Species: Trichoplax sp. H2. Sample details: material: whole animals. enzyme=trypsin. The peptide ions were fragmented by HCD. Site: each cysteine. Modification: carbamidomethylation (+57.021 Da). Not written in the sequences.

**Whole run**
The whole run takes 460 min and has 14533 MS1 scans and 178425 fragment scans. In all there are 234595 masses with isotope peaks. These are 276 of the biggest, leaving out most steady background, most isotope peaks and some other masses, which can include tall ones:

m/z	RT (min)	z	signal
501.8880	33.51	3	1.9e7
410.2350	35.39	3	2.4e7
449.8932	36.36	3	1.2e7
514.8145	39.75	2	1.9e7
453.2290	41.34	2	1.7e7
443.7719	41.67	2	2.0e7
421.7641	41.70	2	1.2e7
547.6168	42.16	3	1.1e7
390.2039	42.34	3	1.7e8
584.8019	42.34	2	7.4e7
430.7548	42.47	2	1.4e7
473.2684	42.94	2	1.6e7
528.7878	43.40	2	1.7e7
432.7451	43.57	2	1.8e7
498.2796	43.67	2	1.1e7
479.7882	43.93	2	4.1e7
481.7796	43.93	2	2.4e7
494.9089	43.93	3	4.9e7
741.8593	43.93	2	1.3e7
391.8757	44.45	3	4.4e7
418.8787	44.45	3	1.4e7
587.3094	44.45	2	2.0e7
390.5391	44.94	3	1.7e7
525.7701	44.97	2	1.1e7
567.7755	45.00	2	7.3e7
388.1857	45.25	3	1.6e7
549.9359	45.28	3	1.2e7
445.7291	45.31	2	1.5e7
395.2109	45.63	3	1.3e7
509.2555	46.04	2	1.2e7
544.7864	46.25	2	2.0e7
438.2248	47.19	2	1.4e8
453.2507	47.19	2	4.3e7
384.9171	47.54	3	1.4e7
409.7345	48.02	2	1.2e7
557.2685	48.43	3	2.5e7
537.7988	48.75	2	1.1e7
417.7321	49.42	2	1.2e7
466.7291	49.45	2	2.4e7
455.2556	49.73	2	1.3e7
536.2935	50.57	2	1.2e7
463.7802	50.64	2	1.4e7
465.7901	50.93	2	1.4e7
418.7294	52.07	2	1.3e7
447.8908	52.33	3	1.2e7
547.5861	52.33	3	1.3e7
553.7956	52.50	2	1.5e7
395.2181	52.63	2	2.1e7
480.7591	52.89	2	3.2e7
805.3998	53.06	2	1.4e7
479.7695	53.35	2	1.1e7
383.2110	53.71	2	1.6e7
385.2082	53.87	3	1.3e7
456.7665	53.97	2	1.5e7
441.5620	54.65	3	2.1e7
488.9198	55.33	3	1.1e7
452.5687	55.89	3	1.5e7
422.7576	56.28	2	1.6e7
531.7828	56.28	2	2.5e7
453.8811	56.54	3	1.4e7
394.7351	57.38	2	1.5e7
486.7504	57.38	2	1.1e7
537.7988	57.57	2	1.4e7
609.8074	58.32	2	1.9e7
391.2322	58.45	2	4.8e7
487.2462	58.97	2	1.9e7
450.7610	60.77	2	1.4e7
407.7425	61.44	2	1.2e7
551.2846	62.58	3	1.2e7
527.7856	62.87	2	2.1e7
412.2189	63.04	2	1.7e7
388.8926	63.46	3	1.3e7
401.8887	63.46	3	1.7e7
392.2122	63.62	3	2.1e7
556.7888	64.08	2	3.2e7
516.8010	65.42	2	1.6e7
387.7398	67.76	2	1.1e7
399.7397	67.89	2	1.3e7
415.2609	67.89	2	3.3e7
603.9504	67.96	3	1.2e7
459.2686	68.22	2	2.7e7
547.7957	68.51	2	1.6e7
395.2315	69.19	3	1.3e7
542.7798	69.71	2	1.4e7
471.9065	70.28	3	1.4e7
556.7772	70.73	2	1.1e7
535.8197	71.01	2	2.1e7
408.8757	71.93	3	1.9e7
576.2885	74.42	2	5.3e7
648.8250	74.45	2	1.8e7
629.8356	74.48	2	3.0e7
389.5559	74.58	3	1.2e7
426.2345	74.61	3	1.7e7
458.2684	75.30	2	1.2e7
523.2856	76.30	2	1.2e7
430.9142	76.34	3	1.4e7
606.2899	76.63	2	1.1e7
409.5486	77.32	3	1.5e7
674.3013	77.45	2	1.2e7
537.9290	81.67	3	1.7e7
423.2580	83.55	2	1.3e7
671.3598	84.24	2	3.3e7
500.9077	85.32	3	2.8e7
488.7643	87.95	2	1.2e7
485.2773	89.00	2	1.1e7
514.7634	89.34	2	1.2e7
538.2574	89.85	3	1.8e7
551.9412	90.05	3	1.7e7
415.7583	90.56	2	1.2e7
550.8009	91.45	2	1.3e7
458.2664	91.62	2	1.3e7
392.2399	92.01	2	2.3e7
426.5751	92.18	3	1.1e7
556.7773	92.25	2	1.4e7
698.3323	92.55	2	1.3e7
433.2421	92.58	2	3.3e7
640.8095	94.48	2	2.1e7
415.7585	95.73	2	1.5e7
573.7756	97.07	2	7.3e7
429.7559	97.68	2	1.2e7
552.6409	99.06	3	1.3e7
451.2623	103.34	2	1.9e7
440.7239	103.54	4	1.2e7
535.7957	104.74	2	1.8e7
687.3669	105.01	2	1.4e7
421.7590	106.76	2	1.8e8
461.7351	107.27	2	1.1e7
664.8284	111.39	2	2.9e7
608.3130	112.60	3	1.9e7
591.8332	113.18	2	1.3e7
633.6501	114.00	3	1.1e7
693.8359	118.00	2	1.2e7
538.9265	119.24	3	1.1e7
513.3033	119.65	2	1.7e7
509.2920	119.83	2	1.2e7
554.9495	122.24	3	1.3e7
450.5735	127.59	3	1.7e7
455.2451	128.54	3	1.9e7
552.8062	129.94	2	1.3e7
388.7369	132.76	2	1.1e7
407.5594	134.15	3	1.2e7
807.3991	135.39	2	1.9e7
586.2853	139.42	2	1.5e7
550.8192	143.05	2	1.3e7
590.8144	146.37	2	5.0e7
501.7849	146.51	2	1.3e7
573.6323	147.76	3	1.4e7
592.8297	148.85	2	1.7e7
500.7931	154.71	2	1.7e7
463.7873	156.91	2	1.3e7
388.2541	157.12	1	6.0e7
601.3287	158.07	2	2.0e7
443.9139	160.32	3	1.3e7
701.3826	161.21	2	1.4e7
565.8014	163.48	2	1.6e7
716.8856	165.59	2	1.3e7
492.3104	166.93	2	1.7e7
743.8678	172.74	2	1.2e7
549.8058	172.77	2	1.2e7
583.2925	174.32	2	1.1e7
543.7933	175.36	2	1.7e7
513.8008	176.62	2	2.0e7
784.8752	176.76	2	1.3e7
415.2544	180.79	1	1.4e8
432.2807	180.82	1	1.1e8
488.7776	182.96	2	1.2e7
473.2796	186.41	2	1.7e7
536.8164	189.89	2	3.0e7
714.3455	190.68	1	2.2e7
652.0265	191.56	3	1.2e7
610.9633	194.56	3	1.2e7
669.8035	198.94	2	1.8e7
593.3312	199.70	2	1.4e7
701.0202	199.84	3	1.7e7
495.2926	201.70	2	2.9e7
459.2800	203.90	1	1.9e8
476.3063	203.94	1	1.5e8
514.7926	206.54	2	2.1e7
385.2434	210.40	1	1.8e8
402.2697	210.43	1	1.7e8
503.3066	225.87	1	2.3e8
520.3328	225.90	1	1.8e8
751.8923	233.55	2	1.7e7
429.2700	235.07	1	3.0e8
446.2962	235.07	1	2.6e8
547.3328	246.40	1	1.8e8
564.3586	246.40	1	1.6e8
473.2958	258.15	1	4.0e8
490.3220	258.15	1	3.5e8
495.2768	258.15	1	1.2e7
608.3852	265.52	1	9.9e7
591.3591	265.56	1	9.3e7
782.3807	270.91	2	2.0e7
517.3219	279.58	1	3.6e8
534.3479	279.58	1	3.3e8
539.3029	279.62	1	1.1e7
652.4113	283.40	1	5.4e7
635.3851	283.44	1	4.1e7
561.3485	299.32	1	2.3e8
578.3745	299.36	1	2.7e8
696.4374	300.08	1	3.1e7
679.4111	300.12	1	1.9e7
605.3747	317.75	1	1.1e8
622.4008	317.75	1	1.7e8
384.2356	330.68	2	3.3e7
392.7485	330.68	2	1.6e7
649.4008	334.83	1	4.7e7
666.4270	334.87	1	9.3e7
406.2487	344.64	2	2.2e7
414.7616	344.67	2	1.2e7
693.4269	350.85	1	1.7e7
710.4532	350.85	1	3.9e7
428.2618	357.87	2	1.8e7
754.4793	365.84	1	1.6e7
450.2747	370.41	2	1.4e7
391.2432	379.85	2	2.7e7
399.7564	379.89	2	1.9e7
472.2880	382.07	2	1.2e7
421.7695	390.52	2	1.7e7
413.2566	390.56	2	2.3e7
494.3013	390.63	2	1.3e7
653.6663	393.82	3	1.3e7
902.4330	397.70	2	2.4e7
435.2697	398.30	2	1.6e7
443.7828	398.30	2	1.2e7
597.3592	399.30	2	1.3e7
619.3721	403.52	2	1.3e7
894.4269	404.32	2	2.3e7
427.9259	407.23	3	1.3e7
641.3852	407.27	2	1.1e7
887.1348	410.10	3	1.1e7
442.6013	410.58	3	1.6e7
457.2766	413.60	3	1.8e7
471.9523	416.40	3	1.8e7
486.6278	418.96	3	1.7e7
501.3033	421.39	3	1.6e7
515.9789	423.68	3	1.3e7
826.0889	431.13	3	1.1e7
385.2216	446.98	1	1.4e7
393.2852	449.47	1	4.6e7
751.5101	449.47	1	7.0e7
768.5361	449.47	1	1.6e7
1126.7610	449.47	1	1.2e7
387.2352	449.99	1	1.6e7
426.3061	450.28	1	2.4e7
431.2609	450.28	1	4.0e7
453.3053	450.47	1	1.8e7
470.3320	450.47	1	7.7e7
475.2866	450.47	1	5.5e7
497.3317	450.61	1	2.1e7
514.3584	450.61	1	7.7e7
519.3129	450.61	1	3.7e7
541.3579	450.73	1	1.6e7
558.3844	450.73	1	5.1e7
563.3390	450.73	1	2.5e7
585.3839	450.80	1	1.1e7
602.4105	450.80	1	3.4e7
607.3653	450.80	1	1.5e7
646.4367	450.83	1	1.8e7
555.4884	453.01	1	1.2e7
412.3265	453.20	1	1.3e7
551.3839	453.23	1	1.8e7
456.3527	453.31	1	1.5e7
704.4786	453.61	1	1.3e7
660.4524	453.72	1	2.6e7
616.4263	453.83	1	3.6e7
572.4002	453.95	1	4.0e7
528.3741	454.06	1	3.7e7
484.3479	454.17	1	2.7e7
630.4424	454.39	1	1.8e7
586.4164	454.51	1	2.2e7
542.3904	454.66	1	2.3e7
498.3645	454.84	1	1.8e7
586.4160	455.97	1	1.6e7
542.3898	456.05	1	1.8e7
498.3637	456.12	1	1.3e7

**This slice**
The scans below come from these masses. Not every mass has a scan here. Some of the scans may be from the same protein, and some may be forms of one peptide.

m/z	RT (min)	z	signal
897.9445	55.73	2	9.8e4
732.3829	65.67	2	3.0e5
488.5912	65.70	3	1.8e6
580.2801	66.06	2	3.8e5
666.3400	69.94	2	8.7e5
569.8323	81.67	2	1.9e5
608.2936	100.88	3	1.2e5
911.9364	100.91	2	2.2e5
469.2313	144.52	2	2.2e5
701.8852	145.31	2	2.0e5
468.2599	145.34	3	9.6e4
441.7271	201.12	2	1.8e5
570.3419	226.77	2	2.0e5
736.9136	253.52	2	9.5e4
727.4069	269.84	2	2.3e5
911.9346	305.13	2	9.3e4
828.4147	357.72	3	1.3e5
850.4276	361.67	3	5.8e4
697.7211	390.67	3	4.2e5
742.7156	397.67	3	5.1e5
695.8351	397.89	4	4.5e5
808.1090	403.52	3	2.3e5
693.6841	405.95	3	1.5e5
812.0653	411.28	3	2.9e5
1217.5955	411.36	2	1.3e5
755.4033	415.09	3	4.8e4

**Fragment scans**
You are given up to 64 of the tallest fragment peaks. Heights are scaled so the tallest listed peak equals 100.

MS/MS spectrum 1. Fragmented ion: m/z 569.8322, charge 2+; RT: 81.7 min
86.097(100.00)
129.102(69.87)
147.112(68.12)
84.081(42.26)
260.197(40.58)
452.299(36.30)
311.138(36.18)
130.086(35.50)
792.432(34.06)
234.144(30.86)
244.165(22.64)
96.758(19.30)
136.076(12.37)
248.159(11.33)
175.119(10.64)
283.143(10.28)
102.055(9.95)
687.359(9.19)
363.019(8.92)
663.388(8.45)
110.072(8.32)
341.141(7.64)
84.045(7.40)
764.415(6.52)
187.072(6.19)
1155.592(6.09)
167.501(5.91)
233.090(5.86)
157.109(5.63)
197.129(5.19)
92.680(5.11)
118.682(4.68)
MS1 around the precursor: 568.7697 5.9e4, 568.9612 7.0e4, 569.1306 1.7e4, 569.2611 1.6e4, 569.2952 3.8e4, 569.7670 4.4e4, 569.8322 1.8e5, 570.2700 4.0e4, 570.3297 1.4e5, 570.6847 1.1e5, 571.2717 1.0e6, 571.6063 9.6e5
Peptide candidates: {"RVPVPNELSK": 0.99}
Matched peaks: 147.112 = y1 +K, 234.144 = y2 +S, 687.359 = y6, 452.299 = b4, 663.388 = b6 +PN, 792.432 = b7 +E, 129.102 = y1-18, 130.086 = y1-17, 197.129 = int. VP, 341.141 = int. PNE, 84.045 = immonium E-18, 84.081 = immonium K-17, 86.097 = immonium L/I, 102.055 = immonium E

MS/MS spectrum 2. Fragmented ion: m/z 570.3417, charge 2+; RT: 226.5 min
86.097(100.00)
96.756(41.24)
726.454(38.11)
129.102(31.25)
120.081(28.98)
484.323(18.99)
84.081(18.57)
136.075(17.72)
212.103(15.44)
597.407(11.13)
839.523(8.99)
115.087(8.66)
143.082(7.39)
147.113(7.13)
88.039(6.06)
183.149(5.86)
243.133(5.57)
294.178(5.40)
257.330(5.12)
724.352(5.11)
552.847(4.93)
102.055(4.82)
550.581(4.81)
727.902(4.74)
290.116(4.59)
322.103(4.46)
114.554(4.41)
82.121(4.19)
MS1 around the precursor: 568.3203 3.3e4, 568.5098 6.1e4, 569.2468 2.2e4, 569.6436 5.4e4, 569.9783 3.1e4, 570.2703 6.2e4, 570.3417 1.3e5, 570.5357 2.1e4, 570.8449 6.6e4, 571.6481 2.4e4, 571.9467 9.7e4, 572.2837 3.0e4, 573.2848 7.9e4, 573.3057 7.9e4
Peptide candidates: {"AASALELPLVR": 0.99}
Matched peaks: 484.323 = y4, 597.407 = y5 +L, 726.454 = y6 +E, 839.523 = y7 +L, 143.082 = b2 +AA, 212.103 = b3-18, 115.087 = a2, 243.133 = int. LE, 86.097 = immonium L/I, 102.055 = immonium E

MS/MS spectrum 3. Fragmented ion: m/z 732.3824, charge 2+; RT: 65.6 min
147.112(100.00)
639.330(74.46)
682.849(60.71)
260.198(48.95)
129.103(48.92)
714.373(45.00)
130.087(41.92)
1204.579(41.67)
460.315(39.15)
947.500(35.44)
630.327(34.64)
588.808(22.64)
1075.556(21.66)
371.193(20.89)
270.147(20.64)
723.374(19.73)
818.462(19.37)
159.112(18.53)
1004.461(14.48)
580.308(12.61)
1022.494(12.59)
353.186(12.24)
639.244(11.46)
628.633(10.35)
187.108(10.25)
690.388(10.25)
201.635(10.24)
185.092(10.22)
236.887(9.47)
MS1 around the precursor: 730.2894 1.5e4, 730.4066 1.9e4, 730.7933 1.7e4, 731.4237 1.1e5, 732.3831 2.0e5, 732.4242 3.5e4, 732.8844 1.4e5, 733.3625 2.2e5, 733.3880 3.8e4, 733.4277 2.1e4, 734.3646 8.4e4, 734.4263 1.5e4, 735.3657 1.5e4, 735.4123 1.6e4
Peptide candidates: {"VSTTQEDKDSILK": 0.99}
Matched peaks: 147.112 = y1 +K, 260.198 = y2 +L, 460.315 = y4 +SI, 818.462 = y7 +DKD, 947.500 = y8 +E, 1075.556 = y9 +Q, 588.808 = y10^2 +T, 639.330 = y11^2 +T, 682.849 = y12^2 +S, 187.108 = b2 +VS, 1004.461 = b9, 1204.579 = b11 +SI, 129.103 = y1-18, 130.087 = y1-17, 630.327 = y11-18^2, 270.147 = b3-18, 371.193 = b4-18, 159.112 = a2, 723.374 = prec-18^2

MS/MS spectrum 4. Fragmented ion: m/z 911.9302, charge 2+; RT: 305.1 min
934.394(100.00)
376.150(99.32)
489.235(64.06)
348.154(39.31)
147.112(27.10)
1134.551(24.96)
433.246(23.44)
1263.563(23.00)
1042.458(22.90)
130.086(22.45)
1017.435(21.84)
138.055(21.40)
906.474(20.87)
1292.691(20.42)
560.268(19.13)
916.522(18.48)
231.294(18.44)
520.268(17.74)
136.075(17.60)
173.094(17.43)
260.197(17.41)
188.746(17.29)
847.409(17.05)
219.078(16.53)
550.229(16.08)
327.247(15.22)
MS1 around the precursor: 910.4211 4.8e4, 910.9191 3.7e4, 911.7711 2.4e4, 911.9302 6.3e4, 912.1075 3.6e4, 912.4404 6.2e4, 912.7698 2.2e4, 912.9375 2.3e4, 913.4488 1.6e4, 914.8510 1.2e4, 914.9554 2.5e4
Peptide candidates: {"[Acetyl]-ADFLAENNSCGQTLLK": 0.90}
Matched peaks: 147.112 = y1 +K, 260.197 = y2 +L, 906.474 = y8, 1134.551 = y10 +NN, 376.150 = b3 +[Acetyl]-ADF, 489.235 = b4 +L, 560.268 = b5 +A, 130.086 = y1-17, 348.154 = a3

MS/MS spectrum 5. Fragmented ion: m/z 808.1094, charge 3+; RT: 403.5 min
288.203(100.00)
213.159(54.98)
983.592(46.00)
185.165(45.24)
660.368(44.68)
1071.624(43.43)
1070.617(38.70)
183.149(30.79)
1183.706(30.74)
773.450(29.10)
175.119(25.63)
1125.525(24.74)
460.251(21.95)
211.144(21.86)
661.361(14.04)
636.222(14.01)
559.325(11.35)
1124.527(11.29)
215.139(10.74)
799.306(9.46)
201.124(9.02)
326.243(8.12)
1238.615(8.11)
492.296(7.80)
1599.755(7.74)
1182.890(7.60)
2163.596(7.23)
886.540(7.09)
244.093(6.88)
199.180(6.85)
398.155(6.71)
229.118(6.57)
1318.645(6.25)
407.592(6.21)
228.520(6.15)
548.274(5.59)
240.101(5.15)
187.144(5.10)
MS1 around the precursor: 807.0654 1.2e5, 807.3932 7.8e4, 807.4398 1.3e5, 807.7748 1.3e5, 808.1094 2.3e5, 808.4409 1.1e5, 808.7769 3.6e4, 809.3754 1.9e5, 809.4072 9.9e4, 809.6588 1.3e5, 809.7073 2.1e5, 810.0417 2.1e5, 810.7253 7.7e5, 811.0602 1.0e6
Peptide candidates: {"VLIYDGYGQDIISPLLTVGDLR via the M+2 peak": 0.99}
Matched peaks: 175.119 = y1 +R, 288.203 = y2 +L, 460.251 = y4 +GD, 559.325 = y5 +V, 660.368 = y6 +T, 773.450 = y7 +L, 886.540 = y8 +L, 983.592 = y9 +P, 492.296 = y9^2, 1070.617 = y10 +S, 1183.706 = y11 +I, 213.159 = b2 +VL, 326.243 = b3 +I, 661.361 = b6 +YDG, 1124.527 = b10, 185.165 = a2, 183.149 = int. PL-28, 187.144 = int. LT-28, 201.124 = int. IS, 211.144 = int. PL, 215.139 = int. LT, 229.118 = int. DI, 244.093 = int. QD, 1071.624 = y10 iso1, 1125.525 = b10 iso1

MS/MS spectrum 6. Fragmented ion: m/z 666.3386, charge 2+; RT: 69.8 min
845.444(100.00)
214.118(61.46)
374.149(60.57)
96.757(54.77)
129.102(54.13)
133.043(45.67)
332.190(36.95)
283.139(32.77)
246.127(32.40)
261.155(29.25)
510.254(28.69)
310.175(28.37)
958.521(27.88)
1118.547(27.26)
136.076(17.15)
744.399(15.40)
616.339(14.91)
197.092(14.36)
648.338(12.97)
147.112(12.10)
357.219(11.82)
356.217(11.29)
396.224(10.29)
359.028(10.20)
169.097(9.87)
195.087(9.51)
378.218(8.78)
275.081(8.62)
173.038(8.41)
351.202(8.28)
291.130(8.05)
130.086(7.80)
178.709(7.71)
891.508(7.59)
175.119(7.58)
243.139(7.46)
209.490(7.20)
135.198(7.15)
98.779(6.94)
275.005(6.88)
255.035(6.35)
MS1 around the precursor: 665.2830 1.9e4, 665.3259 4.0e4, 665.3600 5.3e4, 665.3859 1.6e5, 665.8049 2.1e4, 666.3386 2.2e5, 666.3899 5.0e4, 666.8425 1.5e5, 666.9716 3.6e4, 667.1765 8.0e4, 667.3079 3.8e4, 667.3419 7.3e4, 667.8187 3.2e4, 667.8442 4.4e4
Peptide candidates: {"VNCITQANVANK": 0.99}
Matched peaks: 147.112 = y1 +K, 261.155 = y2 +N, 332.190 = y3 +A, 616.339 = y6 +ANV, 744.399 = y7 +Q, 845.444 = y8 +T, 958.521 = y9 +I, 1118.547 = y10 +C, 214.118 = b2 +VN, 374.149 = b3 +C, 129.102 = y1-18, 130.086 = y1-17, 197.092 = b2-17, 275.081 = int. NC, 133.043 = immonium C(cam)

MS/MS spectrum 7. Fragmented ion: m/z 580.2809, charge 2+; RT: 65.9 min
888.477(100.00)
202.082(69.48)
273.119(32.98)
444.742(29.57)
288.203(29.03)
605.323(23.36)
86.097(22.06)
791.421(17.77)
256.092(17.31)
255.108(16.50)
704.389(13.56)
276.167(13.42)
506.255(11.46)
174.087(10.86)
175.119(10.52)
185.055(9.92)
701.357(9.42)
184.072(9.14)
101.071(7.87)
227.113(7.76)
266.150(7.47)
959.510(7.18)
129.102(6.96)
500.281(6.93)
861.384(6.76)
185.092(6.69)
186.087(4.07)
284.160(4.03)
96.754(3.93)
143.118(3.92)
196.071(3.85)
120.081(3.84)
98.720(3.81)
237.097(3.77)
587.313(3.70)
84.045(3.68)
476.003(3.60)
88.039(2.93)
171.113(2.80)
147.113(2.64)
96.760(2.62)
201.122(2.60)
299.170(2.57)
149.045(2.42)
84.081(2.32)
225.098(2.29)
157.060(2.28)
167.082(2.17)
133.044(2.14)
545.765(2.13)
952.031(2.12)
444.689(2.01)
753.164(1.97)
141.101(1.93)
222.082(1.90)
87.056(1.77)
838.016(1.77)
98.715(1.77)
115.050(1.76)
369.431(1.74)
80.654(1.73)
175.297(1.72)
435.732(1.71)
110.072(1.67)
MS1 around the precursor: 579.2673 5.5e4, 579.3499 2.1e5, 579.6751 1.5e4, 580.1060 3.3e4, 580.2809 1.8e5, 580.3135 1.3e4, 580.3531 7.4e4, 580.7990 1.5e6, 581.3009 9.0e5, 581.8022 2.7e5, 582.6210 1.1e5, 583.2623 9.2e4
Peptide candidates: {"IGQCNSPDLR": 0.99}
Matched peaks: 175.119 = y1 +R, 288.203 = y2 +L, 500.281 = y4 +PD, 587.313 = y5 +S, 701.357 = y6 +N, 861.384 = y7 +C, 171.113 = b2 +IG, 299.170 = b3 +Q, 143.118 = a2, 84.045 = immonium Q-17, 86.097 = immonium L/I, 87.056 = immonium N, 88.039 = immonium D, 101.071 = immonium Q, 133.044 = immonium C(cam)
Looks chimeric with: NSAPSVVTETR (2+), giving 202.082 = b2, 273.119 = b3, 276.167 = y2, 506.255 = y4, 605.323 = y5, 704.389 = y6, 791.421 = y7, 888.477 = y8, 959.510 = y9

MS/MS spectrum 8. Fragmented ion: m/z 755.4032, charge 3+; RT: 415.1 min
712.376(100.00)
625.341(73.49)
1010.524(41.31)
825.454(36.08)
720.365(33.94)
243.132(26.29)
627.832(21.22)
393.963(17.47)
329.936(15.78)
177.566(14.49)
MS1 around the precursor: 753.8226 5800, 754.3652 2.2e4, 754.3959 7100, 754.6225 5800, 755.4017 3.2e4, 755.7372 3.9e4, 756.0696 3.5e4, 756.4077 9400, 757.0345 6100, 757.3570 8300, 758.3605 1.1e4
Peptide candidates: {"LENDKDILEALNALSGFFVR": 0.90}
Matched peaks: 625.341 = y5, 712.376 = y6 +S, 825.454 = y7 +L, 1010.524 = y9 +NA, 243.132 = b2 +LE, 627.832 = b11^2, 720.365 = b13^2 +NA

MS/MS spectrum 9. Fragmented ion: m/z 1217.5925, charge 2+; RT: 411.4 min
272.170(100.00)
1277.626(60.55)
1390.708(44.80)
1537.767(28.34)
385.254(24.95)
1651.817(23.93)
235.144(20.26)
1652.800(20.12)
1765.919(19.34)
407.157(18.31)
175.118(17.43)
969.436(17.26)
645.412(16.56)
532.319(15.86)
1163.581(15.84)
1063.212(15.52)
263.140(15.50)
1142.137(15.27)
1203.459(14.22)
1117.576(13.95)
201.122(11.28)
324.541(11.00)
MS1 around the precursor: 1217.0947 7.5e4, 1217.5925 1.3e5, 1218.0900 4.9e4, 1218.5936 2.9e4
Peptide candidates: {"VYDQYLNFICLEDDLFIPR via the M+1 peak": 0.98}
Matched peaks: 175.118 = y1 +R, 272.170 = y2 +P, 385.254 = y3 +I, 532.319 = y4 +F, 645.412 = y5 +L, 1117.576 = y9, 1277.626 = y10 +C, 1390.708 = y11 +I, 1537.767 = y12 +F, 1651.817 = y13 +N, 263.140 = b2 +VY, 235.144 = a2, 407.157 = int. YDQ

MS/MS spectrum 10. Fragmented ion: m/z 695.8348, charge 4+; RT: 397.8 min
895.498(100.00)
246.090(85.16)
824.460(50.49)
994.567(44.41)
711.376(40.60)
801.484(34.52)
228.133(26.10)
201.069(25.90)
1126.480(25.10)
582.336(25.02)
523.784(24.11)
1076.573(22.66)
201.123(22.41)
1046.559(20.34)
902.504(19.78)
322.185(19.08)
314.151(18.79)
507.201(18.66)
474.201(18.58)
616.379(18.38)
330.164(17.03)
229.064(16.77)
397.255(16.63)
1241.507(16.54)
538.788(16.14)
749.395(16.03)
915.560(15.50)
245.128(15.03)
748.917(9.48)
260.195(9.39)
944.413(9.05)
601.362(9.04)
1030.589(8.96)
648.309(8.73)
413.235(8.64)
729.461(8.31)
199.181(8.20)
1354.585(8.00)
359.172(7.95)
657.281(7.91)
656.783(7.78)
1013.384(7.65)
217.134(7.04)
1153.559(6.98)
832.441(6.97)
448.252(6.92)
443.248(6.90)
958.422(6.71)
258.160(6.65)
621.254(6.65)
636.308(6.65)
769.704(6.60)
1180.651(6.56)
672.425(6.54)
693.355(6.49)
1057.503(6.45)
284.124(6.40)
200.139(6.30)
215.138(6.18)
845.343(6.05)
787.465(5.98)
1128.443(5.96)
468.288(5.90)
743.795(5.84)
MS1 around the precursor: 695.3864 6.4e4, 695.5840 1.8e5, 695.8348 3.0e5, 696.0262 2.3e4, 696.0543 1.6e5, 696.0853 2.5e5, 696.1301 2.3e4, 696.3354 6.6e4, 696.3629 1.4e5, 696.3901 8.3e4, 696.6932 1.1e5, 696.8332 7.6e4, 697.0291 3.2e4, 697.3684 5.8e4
Peptide candidates: {"MNLDPFEGHSDQDLWVALENAHLK via the M+1 peak": 0.99}
Matched peaks: 260.195 = y2 +LK, 397.255 = y3 +H, 468.288 = y4 +A, 582.336 = y5 +N, 711.376 = y6 +E, 824.460 = y7 +L, 895.498 = y8 +A, 448.252 = y8^2, 994.567 = y9 +V, 1180.651 = y10 +W, 1153.559 = y20^2, 246.090 = b2 +MN, 359.172 = b3 +L, 474.201 = b4 +D, 743.795 = b13^2, 229.064 = b2-17, 200.139 = int. NL-28, 217.134 = int. PF-28, 228.133 = int. NL, 245.128 = int. PF, 322.185 = int. AHL, 413.235 = int. VALE

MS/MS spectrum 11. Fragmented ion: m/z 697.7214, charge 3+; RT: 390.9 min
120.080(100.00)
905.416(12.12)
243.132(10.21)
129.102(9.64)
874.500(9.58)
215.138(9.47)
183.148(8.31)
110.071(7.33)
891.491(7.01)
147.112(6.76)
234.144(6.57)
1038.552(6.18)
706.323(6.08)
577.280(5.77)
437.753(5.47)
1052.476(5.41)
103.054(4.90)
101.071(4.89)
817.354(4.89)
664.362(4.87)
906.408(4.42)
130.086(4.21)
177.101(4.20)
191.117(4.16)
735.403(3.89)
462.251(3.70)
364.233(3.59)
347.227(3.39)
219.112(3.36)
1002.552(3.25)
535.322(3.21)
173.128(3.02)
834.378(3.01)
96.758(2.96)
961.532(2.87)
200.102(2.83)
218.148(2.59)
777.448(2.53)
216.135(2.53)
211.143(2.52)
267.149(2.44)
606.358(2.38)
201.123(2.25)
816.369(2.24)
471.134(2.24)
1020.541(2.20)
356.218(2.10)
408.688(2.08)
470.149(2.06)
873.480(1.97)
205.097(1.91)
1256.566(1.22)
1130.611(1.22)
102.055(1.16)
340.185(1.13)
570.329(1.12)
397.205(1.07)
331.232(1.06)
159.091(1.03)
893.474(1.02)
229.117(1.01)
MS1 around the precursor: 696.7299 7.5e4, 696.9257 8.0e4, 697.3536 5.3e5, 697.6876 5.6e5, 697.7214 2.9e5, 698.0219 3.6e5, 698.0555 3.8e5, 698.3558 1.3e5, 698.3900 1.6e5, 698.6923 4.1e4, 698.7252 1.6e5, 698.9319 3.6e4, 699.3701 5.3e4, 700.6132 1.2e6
Peptide candidates: {"IELLHPLGEQSPIEGFLAK": 0.99}
Matched peaks: 147.112 = y1 +K, 218.148 = y2 +A, 331.232 = y3 +L, 535.322 = y5 +GF, 664.362 = y6 +E, 777.448 = y7 +I, 874.500 = y8 +P, 437.753 = y8^2, 961.532 = y9 +S, 243.132 = b2 +IE, 356.218 = b3 +L, 606.358 = b5 +LH, 1002.552 = b9, 1130.611 = b10 +Q, 129.102 = y1-18, 130.086 = y1-17, 201.123 = y2-17, 215.138 = a2, 177.101 = int. GF-28, 183.148 = int. PL-28, 205.097 = int. GF, 211.143 = int. PL, 340.185 = int. PIE, 364.233 = int. LLH, 397.205 = int. PLGE, 101.071 = immonium Q, 102.055 = immonium E, 110.071 = immonium H, 120.080 = immonium F

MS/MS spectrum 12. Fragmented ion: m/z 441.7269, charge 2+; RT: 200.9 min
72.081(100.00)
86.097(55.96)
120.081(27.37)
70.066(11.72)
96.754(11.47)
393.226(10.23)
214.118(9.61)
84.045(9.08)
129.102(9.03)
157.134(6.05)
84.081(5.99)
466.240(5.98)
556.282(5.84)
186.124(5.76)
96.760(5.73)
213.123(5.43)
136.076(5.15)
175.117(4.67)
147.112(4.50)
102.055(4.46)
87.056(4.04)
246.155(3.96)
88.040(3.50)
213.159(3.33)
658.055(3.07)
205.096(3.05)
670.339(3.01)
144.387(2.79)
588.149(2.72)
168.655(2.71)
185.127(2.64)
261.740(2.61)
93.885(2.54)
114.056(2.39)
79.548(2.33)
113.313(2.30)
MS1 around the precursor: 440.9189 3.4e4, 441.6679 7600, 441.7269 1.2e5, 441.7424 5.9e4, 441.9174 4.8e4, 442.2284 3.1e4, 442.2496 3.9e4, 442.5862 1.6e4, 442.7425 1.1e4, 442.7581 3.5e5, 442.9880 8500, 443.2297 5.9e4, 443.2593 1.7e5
Peptide candidates: {"[Acetyl]-AVNYFAR": 0.99}
Matched peaks: 175.117 = y1 +R, 246.155 = y2 +A, 393.226 = y3 +F, 556.282 = y4 +Y, 670.339 = y5 +N, 114.056 = b1 +[Acetyl]-A, 213.123 = b2 +V, 185.127 = a2, 186.124 = int. VN-28, 214.118 = int. VN, 72.081 = immonium V, 87.056 = immonium N, 120.081 = immonium F, 136.076 = immonium Y

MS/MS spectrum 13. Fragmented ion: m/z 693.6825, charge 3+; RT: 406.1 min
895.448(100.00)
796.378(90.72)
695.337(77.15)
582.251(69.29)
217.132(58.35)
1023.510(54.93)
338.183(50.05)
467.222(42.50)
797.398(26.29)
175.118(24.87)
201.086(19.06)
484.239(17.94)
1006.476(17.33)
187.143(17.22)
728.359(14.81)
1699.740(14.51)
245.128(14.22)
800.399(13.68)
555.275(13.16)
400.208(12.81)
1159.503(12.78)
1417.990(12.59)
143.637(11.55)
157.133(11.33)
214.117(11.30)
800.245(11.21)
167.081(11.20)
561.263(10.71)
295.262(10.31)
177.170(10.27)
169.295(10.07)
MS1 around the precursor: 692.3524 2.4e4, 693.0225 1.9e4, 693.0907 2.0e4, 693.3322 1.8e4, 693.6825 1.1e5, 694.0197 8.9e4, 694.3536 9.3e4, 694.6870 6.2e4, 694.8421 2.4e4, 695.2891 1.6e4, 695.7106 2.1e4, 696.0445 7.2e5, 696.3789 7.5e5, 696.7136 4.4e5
Peptide candidates: {"GSPFPSVAEAIQVTLDEYR": 0.99}
Matched peaks: 175.118 = y1 +R, 338.183 = y2 +Y, 467.222 = y3 +E, 582.251 = y4 +D, 695.337 = y5 +L, 796.378 = y6 +T, 895.448 = y7 +V, 1023.510 = y8 +Q, 797.398 = y14^2, 1006.476 = y8-17, 214.117 = a3, 201.086 = int. AE, 217.132 = int. PF-28, 245.128 = int. PF, 484.239 = int. PSVAE, 555.275 = int. PSVAEA

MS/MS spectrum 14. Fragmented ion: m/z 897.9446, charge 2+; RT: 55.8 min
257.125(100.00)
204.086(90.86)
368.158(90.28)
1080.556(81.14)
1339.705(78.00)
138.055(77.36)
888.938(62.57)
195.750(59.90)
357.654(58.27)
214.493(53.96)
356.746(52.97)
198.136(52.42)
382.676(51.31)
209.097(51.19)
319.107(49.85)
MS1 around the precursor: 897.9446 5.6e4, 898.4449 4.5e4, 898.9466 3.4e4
Peptide candidates: {"QQQATSAASSASSTQTIK": 0.60, "something else": 0.40}
Matched peaks: 1080.556 = y11, 257.125 = b2 +QQ, 368.158 = b3-17, 888.938 = prec-18^2

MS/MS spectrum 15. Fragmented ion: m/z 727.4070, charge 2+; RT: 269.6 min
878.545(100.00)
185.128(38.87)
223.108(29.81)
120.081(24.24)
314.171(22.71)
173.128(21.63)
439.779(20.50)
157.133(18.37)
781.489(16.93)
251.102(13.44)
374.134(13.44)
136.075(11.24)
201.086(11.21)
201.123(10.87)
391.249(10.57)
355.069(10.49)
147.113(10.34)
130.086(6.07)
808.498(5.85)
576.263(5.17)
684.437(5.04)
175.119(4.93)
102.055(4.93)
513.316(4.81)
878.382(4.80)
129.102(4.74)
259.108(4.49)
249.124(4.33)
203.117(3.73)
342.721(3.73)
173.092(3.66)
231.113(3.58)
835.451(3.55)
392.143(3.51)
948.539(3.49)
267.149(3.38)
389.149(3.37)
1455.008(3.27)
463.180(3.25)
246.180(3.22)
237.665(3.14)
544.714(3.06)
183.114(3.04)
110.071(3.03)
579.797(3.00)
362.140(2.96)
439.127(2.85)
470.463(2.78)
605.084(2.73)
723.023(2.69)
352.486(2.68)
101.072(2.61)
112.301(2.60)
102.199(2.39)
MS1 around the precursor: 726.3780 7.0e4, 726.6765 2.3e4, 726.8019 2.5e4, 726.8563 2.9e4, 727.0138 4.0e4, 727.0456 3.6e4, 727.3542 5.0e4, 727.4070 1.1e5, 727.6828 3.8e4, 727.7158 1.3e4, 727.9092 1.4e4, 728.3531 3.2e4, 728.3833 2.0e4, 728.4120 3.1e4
Peptide candidates: {"IAEFDPPPVLLSR": 0.99}
Matched peaks: 175.119 = y1 +R, 684.437 = y6, 342.721 = y6^2, 781.489 = y7 +P, 391.249 = y7^2, 878.545 = y8 +P, 439.779 = y8^2, 185.128 = b2 +IA, 314.171 = b3 +E, 576.263 = b5 +FD, 157.133 = a2, 173.092 = int. AE-28, 173.128 = int. LS-28, 183.114 = int. LS-18, 201.086 = int. AE, 201.123 = int. LS, 374.134 = int. EFD-18, 392.143 = int. EFD, 463.180 = int. AEFD, 102.055 = immonium E, 120.081 = immonium F

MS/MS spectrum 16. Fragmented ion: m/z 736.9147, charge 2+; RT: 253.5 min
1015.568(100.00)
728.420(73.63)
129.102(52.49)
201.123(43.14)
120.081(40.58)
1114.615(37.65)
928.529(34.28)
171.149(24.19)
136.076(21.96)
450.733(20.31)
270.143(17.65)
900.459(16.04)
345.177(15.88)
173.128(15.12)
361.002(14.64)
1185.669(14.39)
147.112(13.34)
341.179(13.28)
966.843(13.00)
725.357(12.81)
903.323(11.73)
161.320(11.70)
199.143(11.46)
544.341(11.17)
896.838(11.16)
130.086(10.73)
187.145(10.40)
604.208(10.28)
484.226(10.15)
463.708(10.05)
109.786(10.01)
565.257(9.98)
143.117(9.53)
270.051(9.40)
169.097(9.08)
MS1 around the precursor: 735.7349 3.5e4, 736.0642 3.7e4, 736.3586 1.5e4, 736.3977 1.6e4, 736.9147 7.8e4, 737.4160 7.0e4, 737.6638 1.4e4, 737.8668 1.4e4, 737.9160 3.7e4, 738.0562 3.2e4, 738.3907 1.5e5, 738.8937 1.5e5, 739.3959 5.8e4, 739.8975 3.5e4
Peptide candidates: {"LSSAVSSLPELLEK": 0.99}
Matched peaks: 147.112 = y1 +K, 728.420 = y6, 928.529 = y8 +SL, 1015.568 = y9 +S, 1114.615 = y10 +V, 1185.669 = y11 +A, 201.123 = b2 +LS, 129.102 = y1-18, 130.086 = y1-17, 270.143 = b3-18, 341.179 = b4-18, 173.128 = a2, 345.177 = int. SSAV

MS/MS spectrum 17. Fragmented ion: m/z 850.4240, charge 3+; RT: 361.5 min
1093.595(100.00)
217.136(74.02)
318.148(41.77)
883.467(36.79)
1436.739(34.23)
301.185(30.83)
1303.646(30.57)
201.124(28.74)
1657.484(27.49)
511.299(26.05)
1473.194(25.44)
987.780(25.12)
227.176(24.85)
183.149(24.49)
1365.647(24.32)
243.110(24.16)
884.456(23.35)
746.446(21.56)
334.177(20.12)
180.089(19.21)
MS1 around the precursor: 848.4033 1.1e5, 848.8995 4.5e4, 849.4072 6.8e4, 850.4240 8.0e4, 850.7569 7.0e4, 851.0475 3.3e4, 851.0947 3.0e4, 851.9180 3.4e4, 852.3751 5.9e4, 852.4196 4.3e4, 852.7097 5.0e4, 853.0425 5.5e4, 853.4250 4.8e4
Peptide candidates: {"AVYSNSDVYILDDPLSAVDAHVGK via the M+1 peak": 0.60, "something else": 0.40}
Matched peaks: 511.299 = y5, 883.467 = y9, 1093.595 = y11 +PL, 1436.739 = y14 +LDD, 334.177 = b3 +AVY

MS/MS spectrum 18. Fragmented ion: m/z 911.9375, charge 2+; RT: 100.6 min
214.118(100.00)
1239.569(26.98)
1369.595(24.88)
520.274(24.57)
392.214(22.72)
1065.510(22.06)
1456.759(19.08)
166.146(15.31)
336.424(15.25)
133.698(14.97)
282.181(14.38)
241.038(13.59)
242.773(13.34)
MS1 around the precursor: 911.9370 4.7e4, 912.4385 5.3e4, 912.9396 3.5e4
Peptide candidates: {"VNIQESSSSEEIGASSAK": 0.90}
Matched peaks: 392.214 = y4, 520.274 = y6 +GA, 1065.510 = y11, 1239.569 = y13 +SS, 214.118 = b2 +VN

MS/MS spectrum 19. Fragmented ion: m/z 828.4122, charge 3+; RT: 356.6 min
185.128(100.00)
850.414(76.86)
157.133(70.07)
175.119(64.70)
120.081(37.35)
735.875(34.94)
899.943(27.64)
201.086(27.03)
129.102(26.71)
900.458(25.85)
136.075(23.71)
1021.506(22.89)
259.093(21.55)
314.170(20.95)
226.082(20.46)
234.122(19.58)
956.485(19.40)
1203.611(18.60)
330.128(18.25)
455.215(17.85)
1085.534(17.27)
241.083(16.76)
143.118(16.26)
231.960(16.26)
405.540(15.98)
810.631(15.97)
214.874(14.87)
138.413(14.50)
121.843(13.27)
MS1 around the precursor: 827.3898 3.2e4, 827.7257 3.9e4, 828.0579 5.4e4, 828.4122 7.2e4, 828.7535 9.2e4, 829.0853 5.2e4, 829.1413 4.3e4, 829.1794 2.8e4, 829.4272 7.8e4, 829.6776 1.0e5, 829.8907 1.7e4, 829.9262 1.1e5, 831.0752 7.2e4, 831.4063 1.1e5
Peptide candidates: {"IAEEELVNDELSQLPDEIRDR": 0.90}
Matched peaks: 175.119 = y1 +R, 900.458 = y7, 735.875 = y12^2, 850.414 = y14^2 +ND, 899.943 = y15^2 +V, 956.485 = y16^2 +L, 1085.534 = y18^2 +EE, 185.128 = b2 +IA, 314.170 = b3 +E, 157.133 = a2, 201.086 = int. AE, 241.083 = int. EE-18, 259.093 = int. EE, 330.128 = int. AEE, 455.215 = int. LPDE

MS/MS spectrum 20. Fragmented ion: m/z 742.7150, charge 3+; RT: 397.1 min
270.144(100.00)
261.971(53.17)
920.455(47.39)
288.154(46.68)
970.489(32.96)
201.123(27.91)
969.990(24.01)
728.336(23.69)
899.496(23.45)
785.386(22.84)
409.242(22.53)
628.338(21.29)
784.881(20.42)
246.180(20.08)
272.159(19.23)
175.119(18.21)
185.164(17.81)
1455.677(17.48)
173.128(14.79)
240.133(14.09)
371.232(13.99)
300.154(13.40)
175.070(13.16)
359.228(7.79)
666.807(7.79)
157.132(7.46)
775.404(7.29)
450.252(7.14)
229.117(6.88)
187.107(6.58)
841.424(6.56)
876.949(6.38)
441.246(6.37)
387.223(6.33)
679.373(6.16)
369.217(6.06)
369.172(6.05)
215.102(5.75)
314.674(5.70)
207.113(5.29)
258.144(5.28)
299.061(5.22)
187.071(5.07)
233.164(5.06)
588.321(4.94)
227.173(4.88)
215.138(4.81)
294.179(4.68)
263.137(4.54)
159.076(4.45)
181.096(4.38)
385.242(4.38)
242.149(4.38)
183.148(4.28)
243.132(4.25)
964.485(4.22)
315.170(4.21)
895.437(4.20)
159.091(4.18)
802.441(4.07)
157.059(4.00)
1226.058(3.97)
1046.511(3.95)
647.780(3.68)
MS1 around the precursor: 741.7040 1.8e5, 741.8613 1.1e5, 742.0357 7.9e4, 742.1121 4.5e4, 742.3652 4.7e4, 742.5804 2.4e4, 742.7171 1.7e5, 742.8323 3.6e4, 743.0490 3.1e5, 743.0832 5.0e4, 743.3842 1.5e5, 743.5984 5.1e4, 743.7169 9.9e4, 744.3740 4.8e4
Peptide candidates: {"SSLVSAILGEMDKSEGNVYVK": 0.99}
Matched peaks: 246.180 = y2 +VK, 409.242 = y3 +Y, 679.373 = y6 +GNV, 1455.677 = y13, 728.336 = y13^2, 784.881 = y14^2 +L, 841.424 = y15^2 +I, 876.949 = y16^2 +A, 920.455 = y17^2 +S, 969.990 = y18^2 +V, 175.070 = b2 +SS, 288.154 = b3 +L, 387.223 = b4 +V, 157.059 = b2-18, 270.144 = b3-18, 359.228 = a4, 159.076 = int. SA, 173.128 = int. SL-28, 187.071 = int. GE, 187.107 = int. VS, 201.123 = int. SL, 227.173 = int. IL, 240.133 = int. VSA-18, 258.144 = int. VSA, 263.137 = int. VY, 272.159 = int. SAI, 300.154 = int. LGE, 385.242 = int. SAIL, 785.386 = y14^2 iso1, 970.489 = y18^2 iso1

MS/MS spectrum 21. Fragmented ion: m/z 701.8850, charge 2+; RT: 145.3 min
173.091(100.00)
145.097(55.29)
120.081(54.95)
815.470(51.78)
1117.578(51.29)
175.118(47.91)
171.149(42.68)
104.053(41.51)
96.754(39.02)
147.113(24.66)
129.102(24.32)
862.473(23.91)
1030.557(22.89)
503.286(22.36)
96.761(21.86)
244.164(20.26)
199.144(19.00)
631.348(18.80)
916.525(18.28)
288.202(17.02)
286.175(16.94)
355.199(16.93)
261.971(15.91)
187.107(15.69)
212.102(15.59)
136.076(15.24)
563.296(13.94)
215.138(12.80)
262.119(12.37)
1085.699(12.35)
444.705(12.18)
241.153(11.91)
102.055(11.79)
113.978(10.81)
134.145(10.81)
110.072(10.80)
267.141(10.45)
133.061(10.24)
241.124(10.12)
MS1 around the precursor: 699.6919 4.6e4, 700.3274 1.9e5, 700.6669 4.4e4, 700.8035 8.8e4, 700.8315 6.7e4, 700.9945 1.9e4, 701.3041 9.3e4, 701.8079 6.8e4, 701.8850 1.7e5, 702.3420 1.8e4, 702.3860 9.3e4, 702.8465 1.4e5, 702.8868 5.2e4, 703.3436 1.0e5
Peptide candidates: {"TALSNTIAQTNLR": 0.99}
Matched peaks: 175.118 = y1 +R, 288.202 = y2 +L, 503.286 = y4 +TN, 631.348 = y5 +Q, 815.470 = y7 +IA, 916.525 = y8 +T, 1030.557 = y9 +N, 1117.578 = y10 +S, 173.091 = b2 +TA, 286.175 = b3 +L, 355.199 = b4-18, 145.097 = a2, 215.138 = int. TI

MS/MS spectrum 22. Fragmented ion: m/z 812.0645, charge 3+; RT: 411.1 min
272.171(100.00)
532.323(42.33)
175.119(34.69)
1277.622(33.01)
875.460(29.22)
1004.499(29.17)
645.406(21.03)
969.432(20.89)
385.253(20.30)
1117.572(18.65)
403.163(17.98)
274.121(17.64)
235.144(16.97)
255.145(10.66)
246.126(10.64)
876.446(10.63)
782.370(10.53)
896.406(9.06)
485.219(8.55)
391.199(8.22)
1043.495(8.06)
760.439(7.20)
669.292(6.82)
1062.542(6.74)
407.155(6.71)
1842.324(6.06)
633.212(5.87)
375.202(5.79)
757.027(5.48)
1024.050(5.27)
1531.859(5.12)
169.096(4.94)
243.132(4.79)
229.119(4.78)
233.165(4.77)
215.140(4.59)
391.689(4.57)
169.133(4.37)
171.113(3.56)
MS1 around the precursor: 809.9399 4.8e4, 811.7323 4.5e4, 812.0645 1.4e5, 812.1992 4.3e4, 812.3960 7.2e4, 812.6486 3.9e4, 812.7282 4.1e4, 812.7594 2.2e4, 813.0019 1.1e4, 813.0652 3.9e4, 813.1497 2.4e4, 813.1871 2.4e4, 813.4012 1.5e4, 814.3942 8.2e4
Peptide candidates: {"VYDQYLNFICLEDDLFIPR via the M+1 peak": 0.99}
Matched peaks: 175.119 = y1 +R, 272.171 = y2 +P, 385.253 = y3 +I, 532.323 = y4 +F, 645.406 = y5 +L, 760.439 = y6 +D, 875.460 = y7 +D, 1004.499 = y8 +E, 1117.572 = y9 +L, 1277.622 = y10 +C, 669.292 = b5, 782.370 = b6 +L, 896.406 = b7 +N, 1043.495 = b8 +F, 255.145 = y2-17, 235.144 = a2, 215.140 = int. LE-28, 229.119 = int. DL, 243.132 = int. LE, 246.126 = int. IC-28, 274.121 = int. IC, 375.202 = int. LNF, 391.199 = int. YLN, 403.163 = int. CLE, 407.155 = int. YDQ

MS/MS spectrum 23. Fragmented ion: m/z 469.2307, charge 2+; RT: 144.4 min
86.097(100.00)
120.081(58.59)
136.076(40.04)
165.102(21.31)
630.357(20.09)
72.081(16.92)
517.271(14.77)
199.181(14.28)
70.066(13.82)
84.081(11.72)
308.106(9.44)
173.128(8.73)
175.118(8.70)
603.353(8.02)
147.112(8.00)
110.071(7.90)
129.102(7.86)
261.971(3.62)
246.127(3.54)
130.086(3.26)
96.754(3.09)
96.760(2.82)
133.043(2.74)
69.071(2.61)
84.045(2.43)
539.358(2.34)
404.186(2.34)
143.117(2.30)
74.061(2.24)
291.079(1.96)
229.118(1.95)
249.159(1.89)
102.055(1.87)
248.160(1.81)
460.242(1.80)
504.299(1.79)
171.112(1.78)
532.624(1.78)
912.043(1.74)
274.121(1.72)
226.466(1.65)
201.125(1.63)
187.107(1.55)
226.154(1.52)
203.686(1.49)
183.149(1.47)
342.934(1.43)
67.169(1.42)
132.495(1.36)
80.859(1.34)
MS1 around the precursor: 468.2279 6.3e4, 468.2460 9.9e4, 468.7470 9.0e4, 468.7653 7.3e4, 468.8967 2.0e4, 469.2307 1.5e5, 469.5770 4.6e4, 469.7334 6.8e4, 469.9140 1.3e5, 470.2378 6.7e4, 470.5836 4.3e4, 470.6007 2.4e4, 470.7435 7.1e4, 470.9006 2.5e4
Peptide candidates: {"FCLLNDR": 0.95}
Matched peaks: 175.118 = y1 +R, 404.186 = y3 +ND, 517.271 = y4 +L, 630.357 = y5 +L, 308.106 = b2 +FC, 246.127 = int. CL-28, 274.121 = int. CL, 86.097 = immonium L/I, 120.081 = immonium F, 133.043 = immonium C(cam)

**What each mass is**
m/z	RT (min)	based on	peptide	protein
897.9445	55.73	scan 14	QQQATSAASSASSTQTIK (uncertain)	RNA cytidine acetyltransferase (B3RLU6), if the peptide is right
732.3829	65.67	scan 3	VSTTQEDKDSILK	Multidrug resistance-associated protein 1 (B3S9B6)
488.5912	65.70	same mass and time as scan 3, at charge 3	VSTTQEDKDSILK	Multidrug resistance-associated protein 1 (B3S9B6)
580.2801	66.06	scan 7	IGQCNSPDLR	WASH complex subunit strumpellin (B3S1C5)
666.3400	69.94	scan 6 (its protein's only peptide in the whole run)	VNCITQANVANK	Thioredoxin domain-containing protein (B3RRE2) (rests on one peptide)
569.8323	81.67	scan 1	RVPVPNELSK	WASH complex subunit strumpellin (B3S1C5)
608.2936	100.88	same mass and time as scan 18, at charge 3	VNIQESSSSEEIGASSAK	Sec1 family domain-containing protein 1 (B3S0F8)
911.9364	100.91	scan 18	VNIQESSSSEEIGASSAK	Sec1 family domain-containing protein 1 (B3S0F8)
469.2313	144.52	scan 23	FCLLNDR	Multidrug resistance-associated protein 1 (B3S9B6)
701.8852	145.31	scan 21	TALSNTIAQTNLR	WASH complex subunit strumpellin (B3S1C5)
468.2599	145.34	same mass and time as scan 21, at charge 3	TALSNTIAQTNLR	WASH complex subunit strumpellin (B3S1C5)
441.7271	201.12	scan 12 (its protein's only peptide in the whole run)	[Acetyl]-AVNYFAR	Proteasome assembly chaperone 1 (B3RWF1) (rests on one peptide)
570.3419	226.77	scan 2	AASALELPLVR	WASH complex subunit strumpellin (B3S1C5)
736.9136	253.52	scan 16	LSSAVSSLPELLEK	Sec1 family domain-containing protein 1 (B3S0F8)
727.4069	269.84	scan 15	IAEFDPPPVLLSR	Multidrug resistance-associated protein 1 (B3S9B6)
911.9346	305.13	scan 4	[Acetyl]-ADFLAENNSCGQTLLK	WASH complex subunit strumpellin (B3S1C5)
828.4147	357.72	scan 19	IAEEELVNDELSQLPDEIRDR	Multidrug resistance-associated protein 1 (B3S9B6)
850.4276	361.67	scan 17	AVYSNSDVYILDDPLSAVDAHVGK via the M+1 peak (uncertain)	Multidrug resistance-associated protein 1 (B3S9B6), if the peptide is right
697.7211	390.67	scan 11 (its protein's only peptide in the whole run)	IELLHPLGEQSPIEGFLAK	Methylmalonyl-CoA epimerase, mitochondrial (B3RRT7) (rests on one peptide)
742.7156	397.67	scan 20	SSLVSAILGEMDKSEGNVYVK	Multidrug resistance-associated protein 1 (B3S9B6)
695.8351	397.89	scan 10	MNLDPFEGHSDQDLWVALENAHLK via the M+1 peak	Multidrug resistance-associated protein 1 (B3S9B6)
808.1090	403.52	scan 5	VLIYDGYGQDIISPLLTVGDLR via the M+2 peak	Sec1 family domain-containing protein 1 (B3S0F8)
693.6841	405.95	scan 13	GSPFPSVAEAIQVTLDEYR	Sec1 family domain-containing protein 1 (B3S0F8)
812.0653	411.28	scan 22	VYDQYLNFICLEDDLFIPR via the M+1 peak	Sec1 family domain-containing protein 1 (B3S0F8)
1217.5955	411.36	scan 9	VYDQYLNFICLEDDLFIPR via the M+1 peak	Sec1 family domain-containing protein 1 (B3S0F8)
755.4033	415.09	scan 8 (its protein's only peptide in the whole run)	LENDKDILEALNALSGFFVR	Conserved oligomeric Golgi complex subunit 6 (B3RLZ3) (rests on one peptide)

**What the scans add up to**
- Scans 1, 2, 4, 7 and 21: 5 peptides of WASH complex subunit strumpellin (TRIADDRAFT_27621, B3S1C5, Trichoplax adhaerens). These scans cover residues 2-17, 214-223, 312-324 and 588-608 of its 1165 residues.
- Scans 3, 10, 15, 19, 20 and 23: 6 peptides of Multidrug resistance-associated protein 1 (TRIADDRAFT_50946, B3S9B6, Trichoplax adhaerens). These scans cover residues 454-474, 651-671, 718-730, 966-972, 1178-1201 and 1297-1309 of its 1326 residues. Scan 17 may belong here too.
- Scans 5, 9, 13, 16, 18 and 22: 5 peptides of Sec1 family domain-containing protein 1 (TRIADDRAFT_57033, B3S0F8, Trichoplax adhaerens). These scans cover residues 18-39, 119-137, 265-282, 304-322 and 361-374 of its 585 residues.